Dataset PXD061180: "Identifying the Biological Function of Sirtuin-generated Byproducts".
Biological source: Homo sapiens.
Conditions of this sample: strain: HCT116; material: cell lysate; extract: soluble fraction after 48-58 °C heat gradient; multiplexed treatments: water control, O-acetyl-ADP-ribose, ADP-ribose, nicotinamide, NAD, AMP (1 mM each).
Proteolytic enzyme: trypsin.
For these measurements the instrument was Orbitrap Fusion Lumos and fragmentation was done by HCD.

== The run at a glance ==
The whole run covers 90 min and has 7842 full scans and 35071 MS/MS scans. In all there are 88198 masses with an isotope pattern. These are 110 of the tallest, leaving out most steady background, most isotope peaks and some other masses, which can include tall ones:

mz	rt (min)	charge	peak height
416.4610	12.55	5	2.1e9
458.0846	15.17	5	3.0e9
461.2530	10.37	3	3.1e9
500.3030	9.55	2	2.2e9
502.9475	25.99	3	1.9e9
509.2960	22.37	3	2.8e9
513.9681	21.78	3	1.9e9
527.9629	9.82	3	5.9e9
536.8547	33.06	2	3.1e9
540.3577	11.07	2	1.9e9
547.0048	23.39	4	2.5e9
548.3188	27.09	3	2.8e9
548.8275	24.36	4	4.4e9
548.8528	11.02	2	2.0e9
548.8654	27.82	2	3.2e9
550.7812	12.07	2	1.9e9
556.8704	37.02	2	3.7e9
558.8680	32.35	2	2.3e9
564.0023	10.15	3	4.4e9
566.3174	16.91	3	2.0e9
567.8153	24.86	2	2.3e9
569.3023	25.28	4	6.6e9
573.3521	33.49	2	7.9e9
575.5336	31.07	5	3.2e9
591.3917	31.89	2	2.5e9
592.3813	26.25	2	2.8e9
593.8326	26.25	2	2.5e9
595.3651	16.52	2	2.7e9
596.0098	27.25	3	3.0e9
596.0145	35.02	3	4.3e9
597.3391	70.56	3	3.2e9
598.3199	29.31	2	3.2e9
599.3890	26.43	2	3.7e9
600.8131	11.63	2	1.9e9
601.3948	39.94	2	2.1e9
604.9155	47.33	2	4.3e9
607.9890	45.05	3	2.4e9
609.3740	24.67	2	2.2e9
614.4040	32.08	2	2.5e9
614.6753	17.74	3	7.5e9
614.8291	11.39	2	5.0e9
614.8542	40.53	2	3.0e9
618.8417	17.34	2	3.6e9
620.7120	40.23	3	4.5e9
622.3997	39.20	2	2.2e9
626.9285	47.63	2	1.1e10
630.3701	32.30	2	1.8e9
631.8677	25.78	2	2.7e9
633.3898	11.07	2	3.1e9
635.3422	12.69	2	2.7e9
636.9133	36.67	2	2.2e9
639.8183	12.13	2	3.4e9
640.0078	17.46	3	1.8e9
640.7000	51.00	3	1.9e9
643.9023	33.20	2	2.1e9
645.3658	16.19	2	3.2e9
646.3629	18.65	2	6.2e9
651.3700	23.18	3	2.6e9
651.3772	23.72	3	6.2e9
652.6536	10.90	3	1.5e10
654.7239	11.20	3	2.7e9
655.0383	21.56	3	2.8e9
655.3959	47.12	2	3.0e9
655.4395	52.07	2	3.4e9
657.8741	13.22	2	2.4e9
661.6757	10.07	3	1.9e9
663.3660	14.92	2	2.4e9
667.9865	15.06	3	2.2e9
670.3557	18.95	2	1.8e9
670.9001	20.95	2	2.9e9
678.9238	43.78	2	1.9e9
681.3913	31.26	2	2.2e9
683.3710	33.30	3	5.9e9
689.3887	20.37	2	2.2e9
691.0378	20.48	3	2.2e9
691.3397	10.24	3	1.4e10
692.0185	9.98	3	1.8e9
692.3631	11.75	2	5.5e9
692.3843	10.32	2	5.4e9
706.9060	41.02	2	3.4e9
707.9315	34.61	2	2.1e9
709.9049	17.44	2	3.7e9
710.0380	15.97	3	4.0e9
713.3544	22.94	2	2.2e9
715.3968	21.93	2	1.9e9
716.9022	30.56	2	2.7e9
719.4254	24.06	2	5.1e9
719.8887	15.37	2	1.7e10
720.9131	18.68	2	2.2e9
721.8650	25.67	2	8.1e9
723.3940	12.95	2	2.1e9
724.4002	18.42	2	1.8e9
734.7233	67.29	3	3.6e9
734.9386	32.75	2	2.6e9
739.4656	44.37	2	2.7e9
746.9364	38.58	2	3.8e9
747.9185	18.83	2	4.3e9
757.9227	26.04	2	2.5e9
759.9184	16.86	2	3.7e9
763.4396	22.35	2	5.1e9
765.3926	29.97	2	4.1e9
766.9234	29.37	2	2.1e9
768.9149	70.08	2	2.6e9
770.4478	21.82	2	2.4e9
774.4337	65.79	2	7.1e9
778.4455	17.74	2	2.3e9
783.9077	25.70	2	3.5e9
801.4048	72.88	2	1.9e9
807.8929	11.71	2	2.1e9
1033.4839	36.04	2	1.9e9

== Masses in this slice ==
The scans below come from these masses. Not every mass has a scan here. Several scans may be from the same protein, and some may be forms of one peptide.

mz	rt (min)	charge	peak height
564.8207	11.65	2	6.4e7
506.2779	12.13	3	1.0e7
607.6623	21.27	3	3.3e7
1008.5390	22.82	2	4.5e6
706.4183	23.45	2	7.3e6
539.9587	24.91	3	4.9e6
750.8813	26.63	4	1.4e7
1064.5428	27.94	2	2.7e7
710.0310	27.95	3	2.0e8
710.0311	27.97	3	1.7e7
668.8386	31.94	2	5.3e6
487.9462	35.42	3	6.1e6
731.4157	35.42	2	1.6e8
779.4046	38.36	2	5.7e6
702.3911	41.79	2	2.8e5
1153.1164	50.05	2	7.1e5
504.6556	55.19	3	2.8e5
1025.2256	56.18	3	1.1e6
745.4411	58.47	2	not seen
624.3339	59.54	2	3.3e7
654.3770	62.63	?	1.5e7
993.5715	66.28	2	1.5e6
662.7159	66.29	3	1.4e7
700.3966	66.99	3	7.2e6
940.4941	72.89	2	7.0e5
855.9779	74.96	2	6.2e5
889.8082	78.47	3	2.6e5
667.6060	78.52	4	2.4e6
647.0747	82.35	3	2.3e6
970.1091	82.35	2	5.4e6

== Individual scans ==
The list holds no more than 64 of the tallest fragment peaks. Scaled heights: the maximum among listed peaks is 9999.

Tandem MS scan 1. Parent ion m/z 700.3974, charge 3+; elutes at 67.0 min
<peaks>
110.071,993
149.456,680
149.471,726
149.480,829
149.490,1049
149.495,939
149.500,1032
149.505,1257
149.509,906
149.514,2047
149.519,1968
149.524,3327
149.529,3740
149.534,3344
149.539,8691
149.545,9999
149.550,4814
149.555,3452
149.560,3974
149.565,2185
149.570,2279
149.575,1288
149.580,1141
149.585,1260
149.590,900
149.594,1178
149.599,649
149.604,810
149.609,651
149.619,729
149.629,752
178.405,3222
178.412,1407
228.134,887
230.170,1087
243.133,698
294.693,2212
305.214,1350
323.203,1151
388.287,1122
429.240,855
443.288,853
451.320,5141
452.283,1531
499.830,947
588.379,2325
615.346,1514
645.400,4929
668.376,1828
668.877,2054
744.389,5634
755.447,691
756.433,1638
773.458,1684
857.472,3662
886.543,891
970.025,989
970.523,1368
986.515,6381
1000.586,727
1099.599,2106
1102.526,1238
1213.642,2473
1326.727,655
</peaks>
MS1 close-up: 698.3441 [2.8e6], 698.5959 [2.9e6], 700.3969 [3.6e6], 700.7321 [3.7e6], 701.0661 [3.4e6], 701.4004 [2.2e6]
Plausible peptides: {"(+304.21)-FYELELNIQGHK(+304.21)": "near certain, 99%"}
Source protein: Ubiquitin carboxyl-terminal hydrolase 48 (USP48, Q86UV5)
Peak labels:
451.320	y1
588.379	y2
294.693	y2²⁺
645.400	y3
323.203	y3²⁺
773.458	y4
886.543	y5
1000.586	y6
452.283	b1
615.346	b2
744.389	b3
857.472	b4
986.515	b5
1099.599	b6
1213.642	b7
1326.727	b8
755.447	y4-H2O
756.433	y4-NH3
110.071	imm(H)
305.214	whole tag

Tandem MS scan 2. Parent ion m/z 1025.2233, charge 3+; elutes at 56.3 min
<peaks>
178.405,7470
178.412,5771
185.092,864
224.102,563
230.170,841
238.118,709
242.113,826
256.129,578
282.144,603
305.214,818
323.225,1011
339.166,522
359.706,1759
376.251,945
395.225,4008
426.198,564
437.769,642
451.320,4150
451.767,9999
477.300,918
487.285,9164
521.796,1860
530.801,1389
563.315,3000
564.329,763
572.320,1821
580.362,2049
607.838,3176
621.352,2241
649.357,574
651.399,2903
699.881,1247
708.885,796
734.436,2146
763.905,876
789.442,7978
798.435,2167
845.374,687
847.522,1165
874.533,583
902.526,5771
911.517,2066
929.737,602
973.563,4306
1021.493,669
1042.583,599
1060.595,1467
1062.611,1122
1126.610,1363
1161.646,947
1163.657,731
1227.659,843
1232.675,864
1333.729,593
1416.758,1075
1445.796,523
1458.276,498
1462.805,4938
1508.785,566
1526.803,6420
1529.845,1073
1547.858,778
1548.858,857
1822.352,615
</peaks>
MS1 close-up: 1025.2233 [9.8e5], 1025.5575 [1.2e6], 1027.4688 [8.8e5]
Plausible peptides: {"(+304.21)-ATSGPAIASTATTLPTTTSQLM(+15.99)AEK(+304.21)": "near certain, 99%"}
Source protein: Uncharacterized protein C6orf132 (C6orf132, Q5T0Z8)
Peak labels:
451.320	y1
580.362	y2
651.399	y3
798.435	y4
911.517	y5
1126.610	y7
1227.659	y8
1526.803	y11
763.905	y11²⁺
376.251	b1
477.300	b2
564.329	b3
621.352	b4
789.442	b6
902.526	b7
973.563	b8
1060.595	b9
1161.646	b10
1232.675	b11
1333.729	b12
1547.858	b14
734.436	y4-CH4SO
847.522	y5-CH4SO
1062.611	y7-CH4SO
1163.657	y8-CH4SO
1462.805	y11-CH4SO
1508.785	y11-H2O
1042.583	b9-H2O
1416.758	b13-H2O
1529.845	b14-H2O
874.533	a7
224.102	int(SGP-H2O)
242.113	int(SGP)
305.214	whole tag
1548.858	b14+i

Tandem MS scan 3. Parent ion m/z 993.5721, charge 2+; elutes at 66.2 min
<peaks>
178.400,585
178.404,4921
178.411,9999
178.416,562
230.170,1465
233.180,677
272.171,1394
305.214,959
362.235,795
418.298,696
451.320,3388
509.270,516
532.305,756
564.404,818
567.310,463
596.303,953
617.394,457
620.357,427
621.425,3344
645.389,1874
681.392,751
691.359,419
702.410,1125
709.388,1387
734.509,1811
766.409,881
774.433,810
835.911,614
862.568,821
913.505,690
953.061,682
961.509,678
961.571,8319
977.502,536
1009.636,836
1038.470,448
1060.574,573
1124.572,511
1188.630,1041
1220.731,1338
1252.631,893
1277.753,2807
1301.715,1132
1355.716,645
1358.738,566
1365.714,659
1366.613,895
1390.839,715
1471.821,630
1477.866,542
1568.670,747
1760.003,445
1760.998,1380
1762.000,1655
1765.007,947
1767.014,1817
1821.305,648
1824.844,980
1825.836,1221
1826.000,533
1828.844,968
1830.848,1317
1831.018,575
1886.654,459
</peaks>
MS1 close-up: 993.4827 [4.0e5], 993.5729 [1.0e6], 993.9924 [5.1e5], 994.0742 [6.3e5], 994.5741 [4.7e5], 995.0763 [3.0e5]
Plausible peptides: {"(+304.21)-GM(+15.99)SIGPNFQLGLK(+304.21)": "near certain, 99%"}
Source protein: Calponin-3 (CNN3, Q15417)
Peak labels:
451.320	y1
564.404	y2
621.425	y3
734.509	y4
862.568	y5
1009.636	y6
1220.731	y8
1277.753	y9
1390.839	y10
1477.866	y11
362.235	b1
509.270	b2
596.303	b3
709.388	b4
766.409	b5
977.502	b7
1124.572	b8
1252.631	b9
1365.714	b10
532.305	b3-CH4SO
645.389	b4-CH4SO
702.410	b5-CH4SO
913.505	b7-CH4SO
1060.574	b8-CH4SO
1188.630	b9-CH4SO
1301.715	b10-CH4SO
1358.738	b11-CH4SO
1471.821	b12-CH4SO
681.392	a4
961.571	precursor-CH4SO²⁺
305.214	whole tag

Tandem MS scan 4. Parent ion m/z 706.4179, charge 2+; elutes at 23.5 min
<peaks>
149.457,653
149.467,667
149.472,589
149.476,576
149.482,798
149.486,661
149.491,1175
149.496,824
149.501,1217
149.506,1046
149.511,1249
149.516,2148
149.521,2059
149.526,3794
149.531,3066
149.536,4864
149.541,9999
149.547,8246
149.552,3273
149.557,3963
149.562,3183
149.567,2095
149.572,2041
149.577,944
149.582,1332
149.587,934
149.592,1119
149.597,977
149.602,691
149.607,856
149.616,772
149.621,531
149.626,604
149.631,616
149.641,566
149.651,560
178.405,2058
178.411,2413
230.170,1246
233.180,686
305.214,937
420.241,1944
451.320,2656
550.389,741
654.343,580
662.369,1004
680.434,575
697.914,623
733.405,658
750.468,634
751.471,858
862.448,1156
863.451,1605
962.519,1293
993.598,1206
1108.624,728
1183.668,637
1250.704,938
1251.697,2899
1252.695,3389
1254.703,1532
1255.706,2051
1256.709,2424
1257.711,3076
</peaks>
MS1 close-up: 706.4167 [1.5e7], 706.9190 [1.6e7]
Plausible peptides: {"(+304.21)-DLEAEVK(+304.21)": "very likely, 90%"}
Source protein: R3H domain-containing protein 1 (R3HDM1, Q15032)
Peak labels:
451.320	y1
550.389	y2
750.468	y4
420.241	b1
662.369	b3
733.405	b4
862.448	b5
305.214	whole tag

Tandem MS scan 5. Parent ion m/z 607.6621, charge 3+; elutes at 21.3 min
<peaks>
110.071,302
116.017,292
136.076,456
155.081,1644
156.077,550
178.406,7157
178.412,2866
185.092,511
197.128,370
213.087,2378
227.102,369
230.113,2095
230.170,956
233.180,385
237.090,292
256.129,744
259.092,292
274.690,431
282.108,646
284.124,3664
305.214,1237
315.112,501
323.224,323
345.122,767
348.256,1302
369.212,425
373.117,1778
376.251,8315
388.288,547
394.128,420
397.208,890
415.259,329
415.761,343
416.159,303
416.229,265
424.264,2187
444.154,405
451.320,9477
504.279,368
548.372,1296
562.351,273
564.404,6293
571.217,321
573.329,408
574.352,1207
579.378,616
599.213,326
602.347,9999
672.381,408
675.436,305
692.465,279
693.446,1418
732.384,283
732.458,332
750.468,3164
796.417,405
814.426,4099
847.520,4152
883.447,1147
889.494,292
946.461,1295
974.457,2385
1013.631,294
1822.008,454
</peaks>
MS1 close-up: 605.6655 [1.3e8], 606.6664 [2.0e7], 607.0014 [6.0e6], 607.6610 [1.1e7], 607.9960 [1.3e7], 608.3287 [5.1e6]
Plausible peptides: {"(+304.21)-APEPDC(+57.02)PGELK(+304.21)": "near certain, 99%"}
Source protein: Uncharacterized protein C6orf132 (C6orf132, Q5T0Z8)
Peak labels:
451.320	y1
564.404	y2
693.446	y3
750.468	y4
847.520	y5
424.264	y5²⁺
504.279	y6²⁺
376.251	b1
602.347	b3
814.426	b5
974.457	b6
675.436	y3-H2O
732.458	y4-H2O
415.259	y5-H2O²⁺
796.417	b5-H2O
348.256	a1
574.352	a3
946.461	a6
155.081	int(PG)
185.092	int(PD-CO)
213.087	int(PD)
227.102	int(PE)
284.124	int(PGE)
315.112	int(C(+57.02)PG)
373.117	int(PDC(+57.02))
397.208	int(PGEL)
444.154	int(C(+57.02)PGE)
599.213	int(PEPDC(+57.02))
305.214	whole tag
415.761	y5-H2O²⁺+i

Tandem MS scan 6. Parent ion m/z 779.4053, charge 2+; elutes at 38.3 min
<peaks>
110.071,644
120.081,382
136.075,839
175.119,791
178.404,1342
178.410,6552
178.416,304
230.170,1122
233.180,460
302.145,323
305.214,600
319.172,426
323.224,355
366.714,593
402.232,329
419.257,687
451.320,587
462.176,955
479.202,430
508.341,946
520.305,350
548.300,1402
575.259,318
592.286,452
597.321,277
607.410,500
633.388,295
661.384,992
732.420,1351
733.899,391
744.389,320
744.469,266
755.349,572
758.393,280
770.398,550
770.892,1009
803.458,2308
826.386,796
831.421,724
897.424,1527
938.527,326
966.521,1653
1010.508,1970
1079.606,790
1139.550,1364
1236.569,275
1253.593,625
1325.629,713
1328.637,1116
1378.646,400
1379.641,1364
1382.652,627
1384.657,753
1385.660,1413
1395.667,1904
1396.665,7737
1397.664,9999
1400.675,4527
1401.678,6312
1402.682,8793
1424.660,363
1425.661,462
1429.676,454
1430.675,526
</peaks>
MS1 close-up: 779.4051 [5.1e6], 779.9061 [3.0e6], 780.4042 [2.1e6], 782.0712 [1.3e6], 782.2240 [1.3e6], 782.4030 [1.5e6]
Plausible peptides: {"(+304.21)-NELAAYLC(+57.02)GSR": "near certain, 99%"}
Source protein: Uncharacterized protein C6orf132 (C6orf132, Q5T0Z8)
Peak labels:
175.119	y1
319.172	y3
479.202	y4
592.286	y5
755.349	y6
826.386	y7
897.424	y8
1010.508	y9
1139.550	y10
419.257	b1
548.300	b2
661.384	b3
732.420	b4
803.458	b5
966.521	b6
1079.606	b7
302.145	y3-NH3
462.176	y4-NH3
575.259	y5-NH3
520.305	a2
633.388	a3
938.527	a6
770.398	precursor-H2O²⁺
770.892	precursor-NH3²⁺
136.075	imm(Y)
305.214	whole tag

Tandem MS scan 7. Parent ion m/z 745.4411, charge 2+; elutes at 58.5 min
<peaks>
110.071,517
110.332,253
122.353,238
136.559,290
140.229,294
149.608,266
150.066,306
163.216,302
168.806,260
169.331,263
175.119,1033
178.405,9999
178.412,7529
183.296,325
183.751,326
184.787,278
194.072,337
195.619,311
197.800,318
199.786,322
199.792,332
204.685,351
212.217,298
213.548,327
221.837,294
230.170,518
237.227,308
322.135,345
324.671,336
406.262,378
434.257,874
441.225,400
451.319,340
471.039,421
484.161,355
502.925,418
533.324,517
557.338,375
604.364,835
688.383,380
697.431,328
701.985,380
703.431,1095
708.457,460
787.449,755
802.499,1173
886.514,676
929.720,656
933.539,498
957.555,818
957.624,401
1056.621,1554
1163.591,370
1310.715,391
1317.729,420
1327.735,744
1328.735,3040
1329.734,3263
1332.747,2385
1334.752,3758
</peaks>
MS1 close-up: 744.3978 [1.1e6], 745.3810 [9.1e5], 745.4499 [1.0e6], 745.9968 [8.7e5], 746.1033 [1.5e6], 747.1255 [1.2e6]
Plausible peptides: {"(+304.21)-EVAVVMPTLAR": "near certain, 99%"}
Source protein: Uncharacterized protein C6orf132 (C6orf132, Q5T0Z8)
Peak labels:
175.119	y1
557.338	y5
688.383	y6
787.449	y7
886.514	y8
957.555	y9
1056.621	y10
434.257	b1
533.324	b2
604.364	b3
703.431	b4
802.499	b5
933.539	b6
406.262	a1

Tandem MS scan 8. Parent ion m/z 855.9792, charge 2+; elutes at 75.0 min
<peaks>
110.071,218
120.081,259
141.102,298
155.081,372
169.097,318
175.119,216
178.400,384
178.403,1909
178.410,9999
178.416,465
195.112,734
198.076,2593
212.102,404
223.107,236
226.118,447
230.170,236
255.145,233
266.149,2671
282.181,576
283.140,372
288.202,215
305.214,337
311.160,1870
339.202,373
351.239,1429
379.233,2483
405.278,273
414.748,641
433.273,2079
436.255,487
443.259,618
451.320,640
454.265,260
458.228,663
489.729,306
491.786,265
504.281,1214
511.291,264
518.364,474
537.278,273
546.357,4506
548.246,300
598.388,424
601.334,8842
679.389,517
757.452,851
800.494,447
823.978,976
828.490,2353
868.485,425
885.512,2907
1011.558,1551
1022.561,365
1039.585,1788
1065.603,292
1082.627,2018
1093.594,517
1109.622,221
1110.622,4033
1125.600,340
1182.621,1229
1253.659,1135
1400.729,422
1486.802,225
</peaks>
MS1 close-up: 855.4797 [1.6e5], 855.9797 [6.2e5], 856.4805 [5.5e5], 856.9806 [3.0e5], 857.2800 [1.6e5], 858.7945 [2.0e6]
Plausible peptides: {"(+304.21)-QLPNAGPGAPPALGF": "near certain, 99%"}
Source protein: Uncharacterized protein C6orf132 (C6orf132, Q5T0Z8)
Peak labels:
223.107	y2
504.281	y5
601.334	y6
433.273	b1
546.357	b2
757.452	b4
828.490	b5
885.512	b6
1039.585	b8
1110.622	b9
868.485	b6-NH3
1022.561	b8-NH3
1093.594	b9-NH3
405.278	a1
518.364	a2
800.494	a5
1082.627	a9
141.102	int(AP-CO)
155.081	int(GP)
169.097	int(AP)
195.112	int(PP)
212.102	int(PN)
226.118	int(AGP)
266.149	int(APP)
282.181	int(PAL)
283.140	int(PNA)
339.202	int(PALG)
379.233	int(PPAL)
436.255	int(PPALG)
120.081	imm(F)
305.214	whole tag

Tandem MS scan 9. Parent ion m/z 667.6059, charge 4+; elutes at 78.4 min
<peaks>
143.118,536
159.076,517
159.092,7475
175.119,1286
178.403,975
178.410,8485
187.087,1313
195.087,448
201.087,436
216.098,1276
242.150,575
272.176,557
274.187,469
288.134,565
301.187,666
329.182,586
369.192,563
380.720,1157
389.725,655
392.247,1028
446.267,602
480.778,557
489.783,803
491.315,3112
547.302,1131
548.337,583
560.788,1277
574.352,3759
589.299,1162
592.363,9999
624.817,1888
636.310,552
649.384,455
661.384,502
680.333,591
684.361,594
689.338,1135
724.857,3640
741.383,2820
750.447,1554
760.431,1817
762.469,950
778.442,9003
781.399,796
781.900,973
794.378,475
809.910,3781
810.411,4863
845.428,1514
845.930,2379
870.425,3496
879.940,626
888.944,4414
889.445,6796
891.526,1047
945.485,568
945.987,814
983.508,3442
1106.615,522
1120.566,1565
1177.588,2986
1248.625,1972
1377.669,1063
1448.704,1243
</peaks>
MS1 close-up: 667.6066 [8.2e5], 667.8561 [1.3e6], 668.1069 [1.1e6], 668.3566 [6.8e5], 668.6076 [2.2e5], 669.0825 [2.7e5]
Plausible peptides: {"(+304.21)-SVTWISAGLAEAGHLEGHC(+57.02)LVR": "near certain, 99%"}
Source protein: F-box only protein 22 (FBXO22, Q8NEZ5)
Peak labels:
175.119	y1
274.187	y2
547.302	y4
684.361	y5
741.383	y6
870.425	y7
983.508	y8
1120.566	y9
560.788	y9²⁺
1177.588	y10
589.299	y10²⁺
1248.625	y11
624.817	y11²⁺
1377.669	y12
689.338	y12²⁺
1448.704	y13
724.857	y13²⁺
781.399	y14²⁺
809.910	y15²⁺
845.428	y16²⁺
888.944	y17²⁺
945.485	y18²⁺
392.247	b1
491.315	b2
592.363	b3
778.442	b4
891.526	b5
1106.615	b8
680.333	y12-H2O²⁺
879.940	y17-H2O²⁺
574.352	b3-H2O
760.431	b4-H2O
750.447	a4
159.076	int(SA)
195.087	int(GH)
201.087	int(AE)
216.098	int(SAG)
242.150	int(AGL)
288.134	int(TW)
329.182	int(ISAG)
159.092	imm(W)
781.900	y14²⁺+i
810.411	y15²⁺+i
845.930	y16²⁺+i
889.445	y17²⁺+i
945.987	y18²⁺+i

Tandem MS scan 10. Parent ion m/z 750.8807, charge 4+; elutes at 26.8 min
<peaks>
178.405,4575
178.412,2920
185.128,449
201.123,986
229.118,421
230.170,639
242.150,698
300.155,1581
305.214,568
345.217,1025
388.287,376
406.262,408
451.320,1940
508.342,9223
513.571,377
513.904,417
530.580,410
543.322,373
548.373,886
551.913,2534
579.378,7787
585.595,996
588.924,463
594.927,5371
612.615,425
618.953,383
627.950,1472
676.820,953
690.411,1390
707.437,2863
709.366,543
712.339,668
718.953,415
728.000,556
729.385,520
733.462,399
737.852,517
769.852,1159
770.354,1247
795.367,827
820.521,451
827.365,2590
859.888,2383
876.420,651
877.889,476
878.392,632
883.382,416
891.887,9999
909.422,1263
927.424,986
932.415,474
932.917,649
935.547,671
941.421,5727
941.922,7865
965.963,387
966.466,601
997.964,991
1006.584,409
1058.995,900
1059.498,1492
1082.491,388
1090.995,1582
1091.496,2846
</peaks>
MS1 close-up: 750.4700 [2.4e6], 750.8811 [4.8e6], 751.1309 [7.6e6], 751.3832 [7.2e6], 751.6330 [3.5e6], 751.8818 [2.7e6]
Plausible peptides: {"(+304.21)-THGEM(+15.99)PHGGQADDEVLADLQAGK(+304.21)": "near certain, 99%"}
Source protein: Inactive tyrosine-protein kinase 7 (PTK7, Q13308)
Peak labels:
451.320	y1
508.342	y2
579.378	y3
707.437	y4
820.521	y5
935.547	y6
1006.584	y7
406.262	b1
543.322	b2
729.385	b4
876.420	b5
676.820	b10²⁺
712.339	b11²⁺
769.852	b12²⁺
513.571	b12³⁺
827.365	b13²⁺
551.913	b13³⁺
891.887	b14²⁺
594.927	b14³⁺
941.421	b15²⁺
627.950	b15³⁺
997.964	b16²⁺
1090.995	b18²⁺
690.411	y4-NH3
883.382	b14-NH3²⁺
932.415	b15-H2O²⁺
932.917	b15-NH3²⁺
1082.491	b18-NH3²⁺
185.128	int(LA)
201.123	int(EV-CO)
229.118	int(EV)
242.150	int(LQ)
300.155	int(LAD)
305.214	whole tag
513.904	b12³⁺+i
770.354	b12²⁺+i
941.922	b15²⁺+i
1091.496	b18²⁺+i

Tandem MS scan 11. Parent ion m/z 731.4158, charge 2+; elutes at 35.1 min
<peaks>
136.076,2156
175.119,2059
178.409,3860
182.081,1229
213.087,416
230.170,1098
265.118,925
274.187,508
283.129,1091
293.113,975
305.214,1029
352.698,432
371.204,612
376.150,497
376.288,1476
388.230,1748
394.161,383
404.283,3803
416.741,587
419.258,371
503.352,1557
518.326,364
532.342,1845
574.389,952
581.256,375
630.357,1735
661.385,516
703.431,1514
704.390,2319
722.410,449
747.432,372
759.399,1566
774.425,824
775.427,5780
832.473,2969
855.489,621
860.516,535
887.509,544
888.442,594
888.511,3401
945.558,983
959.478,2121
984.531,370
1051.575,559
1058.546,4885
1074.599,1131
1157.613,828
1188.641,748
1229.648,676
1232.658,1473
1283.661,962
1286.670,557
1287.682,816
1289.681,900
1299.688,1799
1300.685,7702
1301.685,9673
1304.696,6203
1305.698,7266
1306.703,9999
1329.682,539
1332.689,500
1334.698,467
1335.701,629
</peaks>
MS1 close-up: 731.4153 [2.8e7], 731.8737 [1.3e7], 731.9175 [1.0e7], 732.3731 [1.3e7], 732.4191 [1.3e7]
Plausible peptides: {"(+304.21)-VVAEELENVR": "near certain, 99%"}
Source protein: F-box only protein 22 (FBXO22, Q8NEZ5)
Peak labels:
175.119	y1
274.187	y2
388.230	y3
630.357	y5
759.399	y6
888.442	y7
959.478	y8
1058.546	y9
404.283	b1
503.352	b2
574.389	b3
703.431	b4
832.473	b5
945.558	b6
1074.599	b7
1188.641	b8
371.204	y3-NH3
376.288	a1
722.410	precursor-H2O²⁺
305.214	whole tag

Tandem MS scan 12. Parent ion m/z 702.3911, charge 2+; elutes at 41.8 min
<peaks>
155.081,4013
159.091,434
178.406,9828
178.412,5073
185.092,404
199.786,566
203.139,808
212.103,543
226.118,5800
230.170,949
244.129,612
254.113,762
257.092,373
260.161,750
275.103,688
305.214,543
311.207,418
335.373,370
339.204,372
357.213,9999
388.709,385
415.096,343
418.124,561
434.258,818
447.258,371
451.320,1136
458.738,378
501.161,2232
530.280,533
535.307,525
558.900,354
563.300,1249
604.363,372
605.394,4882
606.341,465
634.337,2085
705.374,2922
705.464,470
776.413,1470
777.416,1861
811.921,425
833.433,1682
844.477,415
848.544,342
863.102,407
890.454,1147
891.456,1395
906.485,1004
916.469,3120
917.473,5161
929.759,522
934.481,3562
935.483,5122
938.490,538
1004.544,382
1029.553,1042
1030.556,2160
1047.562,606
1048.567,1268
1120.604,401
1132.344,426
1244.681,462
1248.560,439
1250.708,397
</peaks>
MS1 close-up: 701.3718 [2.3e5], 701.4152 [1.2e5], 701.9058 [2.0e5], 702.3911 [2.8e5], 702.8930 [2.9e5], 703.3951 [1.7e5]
Plausible peptides: {"(+304.21)-EEAAAGTIPGAL": "near certain, 99%"}
Source protein: Thiosulfate:glutathione sulfurtransferase (TSTD1, Q8NFU3)
Peak labels:
203.139	y2
260.161	y3
357.213	y4
434.258	b1
563.300	b2
634.337	b3
705.374	b4
776.413	b5
833.433	b6
934.481	b7
1047.562	b8
339.204	y4-H2O
916.469	b7-H2O
1029.553	b8-H2O
535.307	a2
606.341	a3
906.485	a7
226.118	int(PGA)
305.214	whole tag

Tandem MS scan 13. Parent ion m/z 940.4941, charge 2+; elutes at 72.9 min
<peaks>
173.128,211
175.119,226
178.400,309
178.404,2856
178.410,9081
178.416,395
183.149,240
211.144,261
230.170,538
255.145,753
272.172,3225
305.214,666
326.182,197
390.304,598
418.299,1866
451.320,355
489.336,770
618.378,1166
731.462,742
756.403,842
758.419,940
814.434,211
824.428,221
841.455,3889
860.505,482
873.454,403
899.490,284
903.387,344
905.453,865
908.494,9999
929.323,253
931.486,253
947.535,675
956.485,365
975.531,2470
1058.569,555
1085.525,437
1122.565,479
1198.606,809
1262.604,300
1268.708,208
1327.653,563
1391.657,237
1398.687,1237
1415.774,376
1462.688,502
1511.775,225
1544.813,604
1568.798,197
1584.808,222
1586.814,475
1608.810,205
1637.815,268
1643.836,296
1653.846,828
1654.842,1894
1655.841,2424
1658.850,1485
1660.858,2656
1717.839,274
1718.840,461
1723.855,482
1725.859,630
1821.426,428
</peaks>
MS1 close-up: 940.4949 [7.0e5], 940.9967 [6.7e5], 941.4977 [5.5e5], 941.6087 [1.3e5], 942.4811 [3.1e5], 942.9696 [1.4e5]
Plausible peptides: {"(+304.21)-LAEIEDM(+15.99)PLFEPR": "near certain, 99%"}
Source protein: Inactive tyrosine-protein kinase 7 (PTK7, Q13308)
Peak labels:
175.119	y1
272.172	y2
758.419	y6
905.453	y7
1262.604	y10
1391.657	y11
1462.688	y12
418.299	b1
489.336	b2
618.378	b3
731.462	b4
860.505	b5
975.531	b6
1122.565	b7
1608.810	b11
255.145	y2-NH3
841.455	y7-CH4SO
956.485	y8-CH4SO
1085.525	y9-CH4SO
1198.606	y10-CH4SO
1327.653	y11-CH4SO
1398.687	y12-CH4SO
1058.569	b7-CH4SO
1268.708	b9-CH4SO
1415.774	b10-CH4SO
1544.813	b11-CH4SO
390.304	a1
947.535	a6
908.494	precursor-CH4SO²⁺
931.486	precursor-H2O²⁺
305.214	whole tag

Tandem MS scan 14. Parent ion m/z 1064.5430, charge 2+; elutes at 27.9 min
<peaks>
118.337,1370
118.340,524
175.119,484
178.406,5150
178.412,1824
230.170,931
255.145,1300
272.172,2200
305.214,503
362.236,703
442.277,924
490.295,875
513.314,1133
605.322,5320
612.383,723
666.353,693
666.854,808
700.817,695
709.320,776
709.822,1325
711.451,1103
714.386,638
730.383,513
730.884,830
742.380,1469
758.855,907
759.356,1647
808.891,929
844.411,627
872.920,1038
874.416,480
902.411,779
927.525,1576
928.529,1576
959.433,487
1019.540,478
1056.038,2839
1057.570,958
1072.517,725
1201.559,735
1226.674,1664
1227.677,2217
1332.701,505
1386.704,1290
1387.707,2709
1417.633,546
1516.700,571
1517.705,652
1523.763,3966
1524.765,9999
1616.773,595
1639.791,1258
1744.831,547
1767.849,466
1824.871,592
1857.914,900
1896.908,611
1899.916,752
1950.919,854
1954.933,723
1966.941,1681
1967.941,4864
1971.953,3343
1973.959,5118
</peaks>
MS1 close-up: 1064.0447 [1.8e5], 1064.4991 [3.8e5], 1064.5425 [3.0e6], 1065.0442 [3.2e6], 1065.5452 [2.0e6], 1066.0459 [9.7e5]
Plausible peptides: {"(+304.21)-GQDHC(+57.02)GIESEVVAGIPR": "near certain, 99%"}
Source protein: Cathepsin B (CTSB, P07858)
Peak labels:
175.119	y1
272.172	y2
442.277	y4
513.314	y5
612.383	y6
711.451	y7
927.525	y9
1226.674	y12
1386.704	y13
1523.763	y14
362.236	b1
490.295	b2
605.322	b3
742.380	b4
902.411	b5
959.433	b6
1072.517	b7
1201.559	b8
1417.633	b10
709.320	b10²⁺
1516.700	b11
758.855	b11²⁺
255.145	y2-NH3
714.386	a4
874.416	a5
1056.038	precursor-NH3²⁺
305.214	whole tag
709.822	b10²⁺+i
759.356	b11²⁺+i
928.529	y9+i
1227.677	y12+i
1517.705	b11+i

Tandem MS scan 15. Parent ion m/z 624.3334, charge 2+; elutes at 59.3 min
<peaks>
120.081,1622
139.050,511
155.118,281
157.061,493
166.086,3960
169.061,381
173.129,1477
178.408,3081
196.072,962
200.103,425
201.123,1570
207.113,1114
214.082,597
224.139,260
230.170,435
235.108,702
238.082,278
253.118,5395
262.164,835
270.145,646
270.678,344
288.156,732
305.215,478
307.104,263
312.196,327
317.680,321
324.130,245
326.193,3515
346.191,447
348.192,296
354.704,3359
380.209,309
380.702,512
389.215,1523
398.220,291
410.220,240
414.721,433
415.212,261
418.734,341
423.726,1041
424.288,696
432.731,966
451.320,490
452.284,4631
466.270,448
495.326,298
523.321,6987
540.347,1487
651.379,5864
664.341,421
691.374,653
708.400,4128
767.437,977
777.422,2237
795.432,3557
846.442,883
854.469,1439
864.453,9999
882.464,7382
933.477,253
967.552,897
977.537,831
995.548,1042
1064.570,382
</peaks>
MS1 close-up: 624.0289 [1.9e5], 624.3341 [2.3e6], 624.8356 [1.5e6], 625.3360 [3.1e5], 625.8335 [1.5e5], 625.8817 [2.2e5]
Plausible peptides: {"(+304.21)-FAQGSSLSF": "near certain, 99%"}
Source protein: Inactive tyrosine-protein kinase 7 (PTK7, Q13308)
Peak labels:
166.086	y1
253.118	y2
452.284	b1
523.321	b2
651.379	b3
708.400	b4
795.432	b5
882.464	b6
995.548	b7
235.108	y2-H2O
348.192	y3-H2O
691.374	b4-NH3
777.422	b5-H2O
864.453	b6-H2O
977.537	b7-H2O
1064.570	b8-H2O
424.288	a1
495.326	a2
767.437	a5
854.469	a6
967.552	a7
173.129	int(SL-CO)
200.103	int(AQ)
201.123	int(SL)
270.145	int(SSL-H2O)
288.156	int(SSL)
120.081	imm(F)
305.215	whole tag

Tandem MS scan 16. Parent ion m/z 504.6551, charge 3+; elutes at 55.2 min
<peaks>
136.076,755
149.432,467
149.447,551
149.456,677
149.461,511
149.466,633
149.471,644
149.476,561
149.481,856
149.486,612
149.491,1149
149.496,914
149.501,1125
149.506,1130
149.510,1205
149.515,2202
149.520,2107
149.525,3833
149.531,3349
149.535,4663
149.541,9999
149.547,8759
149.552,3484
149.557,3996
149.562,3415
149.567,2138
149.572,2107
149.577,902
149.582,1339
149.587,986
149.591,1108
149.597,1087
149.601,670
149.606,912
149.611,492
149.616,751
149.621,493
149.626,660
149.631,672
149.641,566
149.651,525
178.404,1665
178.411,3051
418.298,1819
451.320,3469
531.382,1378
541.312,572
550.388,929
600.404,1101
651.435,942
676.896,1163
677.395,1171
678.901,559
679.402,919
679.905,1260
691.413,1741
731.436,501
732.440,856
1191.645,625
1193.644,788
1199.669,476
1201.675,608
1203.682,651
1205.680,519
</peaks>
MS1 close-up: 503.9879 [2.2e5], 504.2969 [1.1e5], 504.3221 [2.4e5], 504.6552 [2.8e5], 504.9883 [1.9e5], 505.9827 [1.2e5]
Plausible peptides: {"(+304.21)-LIC(+57.02)VATVK(+304.21)": "likely, 80%"}
Source protein: Lethal(3)malignant brain tumor-like protein 2 (L3MBTL2, Q969R5), if the peptide is right
Peak labels:
451.320	y1
550.388	y2
651.435	y3
418.298	b1
531.382	b2
691.413	b3

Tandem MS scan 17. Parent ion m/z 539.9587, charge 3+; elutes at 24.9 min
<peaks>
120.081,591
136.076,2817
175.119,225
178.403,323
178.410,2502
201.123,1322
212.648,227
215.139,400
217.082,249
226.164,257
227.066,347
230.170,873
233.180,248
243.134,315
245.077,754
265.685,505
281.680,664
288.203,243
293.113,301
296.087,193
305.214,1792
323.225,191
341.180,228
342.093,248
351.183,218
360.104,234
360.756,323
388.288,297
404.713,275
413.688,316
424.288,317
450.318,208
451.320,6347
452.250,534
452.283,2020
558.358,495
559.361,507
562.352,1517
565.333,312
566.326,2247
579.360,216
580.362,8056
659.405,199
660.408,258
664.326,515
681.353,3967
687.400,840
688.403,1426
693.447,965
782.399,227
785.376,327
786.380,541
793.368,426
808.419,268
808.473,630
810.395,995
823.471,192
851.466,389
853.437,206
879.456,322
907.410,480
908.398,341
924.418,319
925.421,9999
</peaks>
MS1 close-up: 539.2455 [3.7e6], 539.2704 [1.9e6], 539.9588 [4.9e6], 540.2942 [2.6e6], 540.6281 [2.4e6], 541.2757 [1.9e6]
Plausible peptides: {"(+304.21)-FNDEDIEK(+304.21)": "near certain, 99%"}
Source protein: Ubiquitin carboxyl-terminal hydrolase 48 (USP48, Q86UV5)
Peak labels:
451.320	y1
226.164	y1²⁺
580.362	y2
693.447	y3
808.473	y4
452.283	b1
566.326	b2
681.353	b3
810.395	b4
925.421	b5
562.352	y2-H2O
281.680	y2-H2O²⁺
664.326	b3-NH3
793.368	b4-NH3
907.410	b5-H2O
908.398	b5-NH3
424.288	a1
782.399	a4
215.139	int(IE-CO)
217.082	int(DE-CO)
227.066	int(DE-H2O)
243.134	int(IE)
245.077	int(DE)
342.093	int(DED-H2O)
360.104	int(DED)
120.081	imm(F)
305.214	whole tag

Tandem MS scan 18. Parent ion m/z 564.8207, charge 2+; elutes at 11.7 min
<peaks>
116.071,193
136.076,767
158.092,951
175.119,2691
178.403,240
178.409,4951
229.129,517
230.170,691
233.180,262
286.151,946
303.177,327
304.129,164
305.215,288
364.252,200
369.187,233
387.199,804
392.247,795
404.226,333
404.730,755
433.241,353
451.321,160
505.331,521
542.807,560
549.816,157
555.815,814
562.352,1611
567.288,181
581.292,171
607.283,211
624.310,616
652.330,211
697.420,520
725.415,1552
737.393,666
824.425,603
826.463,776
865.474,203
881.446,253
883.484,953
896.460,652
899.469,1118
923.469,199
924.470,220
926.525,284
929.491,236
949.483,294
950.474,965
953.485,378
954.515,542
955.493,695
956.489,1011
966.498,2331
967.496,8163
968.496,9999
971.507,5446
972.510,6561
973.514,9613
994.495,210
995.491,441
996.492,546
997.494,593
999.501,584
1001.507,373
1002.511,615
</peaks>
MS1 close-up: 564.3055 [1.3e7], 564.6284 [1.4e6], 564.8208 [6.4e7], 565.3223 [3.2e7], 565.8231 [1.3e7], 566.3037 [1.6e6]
Plausible peptides: {"(+304.21)-SLGYTGAR": "near certain, 99%"}
Source protein: Thiosulfate:glutathione sulfurtransferase (TSTD1, Q8NFU3)
Peak labels:
175.119	y1
303.177	y3
404.226	y4
567.288	y5
624.310	y6
737.393	y7
392.247	b1
505.331	b2
562.352	b3
725.415	b4
826.463	b5
883.484	b6
954.515	b7
158.092	y1-NH3
229.129	y2-NH3
286.151	y3-NH3
387.199	y4-NH3
607.283	y6-NH3
865.474	b6-H2O
364.252	a1
697.420	a4
926.525	a7
555.815	precursor-H2O²⁺
136.076	imm(Y)
305.215	whole tag

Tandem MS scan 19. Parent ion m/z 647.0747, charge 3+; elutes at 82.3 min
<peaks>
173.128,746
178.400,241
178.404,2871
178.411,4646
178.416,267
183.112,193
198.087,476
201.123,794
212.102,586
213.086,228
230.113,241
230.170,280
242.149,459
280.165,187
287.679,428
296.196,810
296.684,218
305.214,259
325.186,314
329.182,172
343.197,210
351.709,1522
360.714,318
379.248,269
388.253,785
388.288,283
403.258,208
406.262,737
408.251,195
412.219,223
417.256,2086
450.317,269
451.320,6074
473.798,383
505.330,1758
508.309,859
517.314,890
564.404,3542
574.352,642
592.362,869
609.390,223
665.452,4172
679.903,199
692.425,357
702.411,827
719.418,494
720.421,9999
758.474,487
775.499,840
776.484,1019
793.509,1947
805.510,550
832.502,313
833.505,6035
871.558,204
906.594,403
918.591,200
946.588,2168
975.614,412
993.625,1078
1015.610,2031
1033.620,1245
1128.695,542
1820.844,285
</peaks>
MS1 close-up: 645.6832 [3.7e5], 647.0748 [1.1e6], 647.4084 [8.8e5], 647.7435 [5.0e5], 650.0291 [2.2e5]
Plausible peptides: {"(+304.21)-TVSQIISLQTLK(+304.21)": "near certain, 99%"}
Source protein: Ribosomal L1 domain-containing protein 1 (RSL1D1, O76021)
Peak labels:
451.320	y1
564.404	y2
665.452	y3
793.509	y4
906.594	y5
993.625	y6
406.262	b1
505.330	b2
592.362	b3
720.421	b4
833.505	b5
946.588	b6
1033.620	b7
775.499	y4-H2O
776.484	y4-NH3
388.253	y4-H2O²⁺
975.614	y6-H2O
758.474	y11-H2O²⁺
574.352	b3-H2O
702.411	b4-H2O
1015.610	b7-H2O
1128.695	b8-H2O
692.425	a4
805.510	a5
918.591	a6
173.128	int(IS-CO)
183.112	int(IS-H2O)
201.123	int(IS)
212.102	int(QT-H2O)
230.113	int(QT)
242.149	int(QI)
325.186	int(LQT-H2O)
329.182	int(SQI)
343.197	int(LQT)
305.214	whole tag

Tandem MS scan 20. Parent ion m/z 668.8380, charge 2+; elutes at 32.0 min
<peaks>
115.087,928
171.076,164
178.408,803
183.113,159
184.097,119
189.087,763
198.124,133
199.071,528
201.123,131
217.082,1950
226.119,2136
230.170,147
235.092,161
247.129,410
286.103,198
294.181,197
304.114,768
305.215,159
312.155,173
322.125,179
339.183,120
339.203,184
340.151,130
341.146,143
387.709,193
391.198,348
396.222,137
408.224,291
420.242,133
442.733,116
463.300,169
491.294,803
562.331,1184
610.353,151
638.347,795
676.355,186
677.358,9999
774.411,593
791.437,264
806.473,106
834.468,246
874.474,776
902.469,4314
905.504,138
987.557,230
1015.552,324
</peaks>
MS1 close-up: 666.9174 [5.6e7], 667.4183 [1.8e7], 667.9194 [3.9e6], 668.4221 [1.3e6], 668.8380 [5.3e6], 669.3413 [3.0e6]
Plausible peptides: {"(+304.21)-WADPQISES": "near certain, 99%"}
Source protein: ADP-ribose pyrophosphatase, mitochondrial (NUDT9, Q9BW91)
Peak labels:
235.092	y2
322.125	y3
491.294	b1
562.331	b2
677.358	b3
774.411	b4
902.469	b5
1015.552	b6
217.082	y2-H2O
304.114	y3-H2O
463.300	a1
874.474	a5
987.557	a6
183.113	int(IS-H2O)
198.124	int(PQ-CO)
201.123	int(IS)
226.119	int(PQ)
339.203	int(PQI)
341.146	int(DPQ)
305.215	whole tag

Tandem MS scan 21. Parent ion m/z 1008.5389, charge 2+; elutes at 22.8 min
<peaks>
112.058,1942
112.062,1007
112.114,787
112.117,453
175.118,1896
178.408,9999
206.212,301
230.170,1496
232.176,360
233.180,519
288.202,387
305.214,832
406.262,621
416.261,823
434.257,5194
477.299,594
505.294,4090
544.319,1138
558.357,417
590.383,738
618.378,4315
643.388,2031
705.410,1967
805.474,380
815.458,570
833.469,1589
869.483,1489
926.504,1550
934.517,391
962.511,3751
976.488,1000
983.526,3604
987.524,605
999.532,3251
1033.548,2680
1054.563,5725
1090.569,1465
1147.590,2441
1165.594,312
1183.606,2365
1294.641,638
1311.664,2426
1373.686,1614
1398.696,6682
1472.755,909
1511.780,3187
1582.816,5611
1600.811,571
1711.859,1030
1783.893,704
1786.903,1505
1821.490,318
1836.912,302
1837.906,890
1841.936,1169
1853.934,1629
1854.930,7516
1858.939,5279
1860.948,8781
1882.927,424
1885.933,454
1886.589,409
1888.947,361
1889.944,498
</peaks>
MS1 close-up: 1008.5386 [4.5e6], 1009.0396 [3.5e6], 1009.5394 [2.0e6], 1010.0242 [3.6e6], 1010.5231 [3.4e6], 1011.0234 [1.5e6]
Plausible peptides: {"(+304.21)-EALSQEAGGPEVQQLR": "near certain, 99%"}
Source protein: Kelch-like protein 42 (KLHL42, Q9P2K6)
Peak labels:
175.118	y1
288.202	y2
416.261	y3
544.319	y4
643.388	y5
869.483	y7
926.504	y8
983.526	y9
1054.563	y10
1183.606	y11
1311.664	y12
1398.696	y13
1511.780	y14
1582.816	y15
434.257	b1
505.294	b2
618.378	b3
705.410	b4
833.469	b5
962.511	b6
1033.548	b7
1090.569	b8
1147.590	b9
1373.686	b11
1472.755	b12
1600.811	b13
1165.594	y11-H2O
1294.641	y12-NH3
815.458	b5-H2O
1711.859	b14-NH3
406.262	a1
477.299	a2
590.383	a3
805.474	a5
934.517	a6
999.532	precursor-H2O²⁺
305.214	whole tag

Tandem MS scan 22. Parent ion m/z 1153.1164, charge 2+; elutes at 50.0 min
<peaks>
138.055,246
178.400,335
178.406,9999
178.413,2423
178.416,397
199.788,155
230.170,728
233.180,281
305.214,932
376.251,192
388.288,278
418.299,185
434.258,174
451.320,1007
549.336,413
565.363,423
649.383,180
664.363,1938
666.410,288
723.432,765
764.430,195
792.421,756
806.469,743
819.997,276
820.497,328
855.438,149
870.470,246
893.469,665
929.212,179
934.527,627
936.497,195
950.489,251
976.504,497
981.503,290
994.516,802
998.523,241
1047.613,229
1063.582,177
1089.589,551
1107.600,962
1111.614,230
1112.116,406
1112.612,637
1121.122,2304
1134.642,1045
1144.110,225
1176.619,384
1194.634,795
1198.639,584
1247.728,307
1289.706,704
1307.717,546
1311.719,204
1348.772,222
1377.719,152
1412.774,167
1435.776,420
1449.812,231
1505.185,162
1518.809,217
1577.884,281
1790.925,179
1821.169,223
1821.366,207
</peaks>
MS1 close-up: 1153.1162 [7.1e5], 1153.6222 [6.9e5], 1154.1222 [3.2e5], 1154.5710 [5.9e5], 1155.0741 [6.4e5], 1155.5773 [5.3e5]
Plausible peptides: {"(+304.21)-PFDQTTISLQM(+15.99)GTNK(+304.21)": "near certain, 99%"}
Source protein: Calponin-3 (CNN3, Q15417)
Peak labels:
451.320	y1
565.363	y2
666.410	y3
723.432	y4
870.470	y5
998.523	y6
1111.614	y7
1198.639	y8
1311.719	y9
1412.774	y10
549.336	b2
664.363	b3
792.421	b4
893.469	b5
994.516	b6
1107.600	b7
1194.634	b8
1307.717	b9
1435.776	b10
649.383	y3-NH3
806.469	y5-CH4SO
934.527	y6-CH4SO
981.503	y6-NH3
1047.613	y7-CH4SO
1134.642	y8-CH4SO
1247.728	y9-CH4SO
1348.772	y10-CH4SO
1577.884	y12-CH4SO
976.504	b6-H2O
1089.589	b7-H2O
1176.619	b8-H2O
1289.706	b9-H2O
1518.809	b11-CH4SO
1790.925	b14-CH4SO
764.430	a4
1121.122	precursor-CH4SO²⁺
1144.110	precursor-H2O²⁺
305.214	whole tag

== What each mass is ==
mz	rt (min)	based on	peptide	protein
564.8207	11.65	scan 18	(+304.21)-SLGYTGAR	TSTD1
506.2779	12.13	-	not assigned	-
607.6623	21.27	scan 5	(+304.21)-APEPDC(+57.02)PGELK(+304.21)	C6orf132
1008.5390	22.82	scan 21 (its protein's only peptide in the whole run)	(+304.21)-EALSQEAGGPEVQQLR	KLHL42 (rests on one peptide)
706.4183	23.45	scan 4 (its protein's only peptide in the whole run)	(+304.21)-DLEAEVK(+304.21)	R3HDM1 (rests on one peptide)
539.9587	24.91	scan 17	(+304.21)-FNDEDIEK(+304.21)	USP48
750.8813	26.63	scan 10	(+304.21)-THGEM(+15.99)PHGGQADDEVLADLQAGK(+304.21)	PTK7
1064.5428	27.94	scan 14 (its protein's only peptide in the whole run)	(+304.21)-GQDHC(+57.02)GIESEVVAGIPR	CTSB (rests on one peptide)
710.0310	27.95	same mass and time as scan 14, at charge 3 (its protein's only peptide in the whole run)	(+304.21)-GQDHC(+57.02)GIESEVVAGIPR	CTSB (rests on one peptide)
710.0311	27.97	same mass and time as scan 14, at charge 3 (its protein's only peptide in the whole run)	(+304.21)-GQDHC(+57.02)GIESEVVAGIPR	CTSB (rests on one peptide)
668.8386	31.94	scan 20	(+304.21)-WADPQISES	NUDT9
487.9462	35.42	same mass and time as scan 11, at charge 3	(+304.21)-VVAEELENVR	FBXO22
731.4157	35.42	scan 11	(+304.21)-VVAEELENVR	FBXO22
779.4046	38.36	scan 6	(+304.21)-NELAAYLC(+57.02)GSR	C6orf132
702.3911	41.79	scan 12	(+304.21)-EEAAAGTIPGAL	TSTD1
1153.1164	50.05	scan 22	(+304.21)-PFDQTTISLQM(+15.99)GTNK(+304.21)	CNN3
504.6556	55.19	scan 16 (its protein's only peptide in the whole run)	(+304.21)-LIC(+57.02)VATVK(+304.21) (uncertain)	L3MBTL2, if the peptide is right (rests on one peptide)
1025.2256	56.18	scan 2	(+304.21)-ATSGPAIASTATTLPTTTSQLM(+15.99)AEK(+304.21)	C6orf132
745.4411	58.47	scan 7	(+304.21)-EVAVVMPTLAR	C6orf132
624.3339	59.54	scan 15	(+304.21)-FAQGSSLSF	PTK7
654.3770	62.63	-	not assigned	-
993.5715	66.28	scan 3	(+304.21)-GM(+15.99)SIGPNFQLGLK(+304.21)	CNN3
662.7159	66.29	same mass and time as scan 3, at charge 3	(+304.21)-GM(+15.99)SIGPNFQLGLK(+304.21)	CNN3
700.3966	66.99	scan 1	(+304.21)-FYELELNIQGHK(+304.21)	USP48
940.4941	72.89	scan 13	(+304.21)-LAEIEDM(+15.99)PLFEPR	PTK7
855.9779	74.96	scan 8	(+304.21)-QLPNAGPGAPPALGF	C6orf132
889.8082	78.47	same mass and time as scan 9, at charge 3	(+304.21)-SVTWISAGLAEAGHLEGHC(+57.02)LVR	FBXO22
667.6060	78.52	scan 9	(+304.21)-SVTWISAGLAEAGHLEGHC(+57.02)LVR	FBXO22
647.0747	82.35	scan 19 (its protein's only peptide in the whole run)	(+304.21)-TVSQIISLQTLK(+304.21)	RSL1D1 (rests on one peptide)
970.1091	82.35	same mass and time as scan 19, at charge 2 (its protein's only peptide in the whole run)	(+304.21)-TVSQIISLQTLK(+304.21)	RSL1D1 (rests on one peptide)

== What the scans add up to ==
- Scans 1 and 17: 2 peptides of Ubiquitin carboxyl-terminal hydrolase 48 (USP48, Q86UV5). These scans cover residues 236-247 and 369-376 of its 1035 residues.
- Scans 2, 5, 6, 7 and 8: 5 peptides of Uncharacterized protein C6orf132 (C6orf132, Q5T0Z8). These scans cover residues 357-367, 472-482, 685-709, 781-791 and 1022-1036 of its 1188 residues.
- Scans 3 and 22: 2 peptides of Calponin-3 (CNN3, Q15417). These scans cover residues 41-53 and 198-212 of its 329 residues.
- Scans 9 and 11: 2 peptides of F-box only protein 22 (FBXO22, Q8NEZ5). These scans cover residues 65-96 of its 403 residues.
- Scans 10, 13 and 15: 3 peptides of Inactive tyrosine-protein kinase 7 (PTK7, Q13308). These scans cover residues 79-87, 319-331 and 1001-1023 of its 1070 residues.
- Scans 12 and 18: 2 peptides of Thiosulfate:glutathione sulfurtransferase (TSTD1, Q8NFU3). These scans cover residues 30-41 and 94-101 of its 115 residues.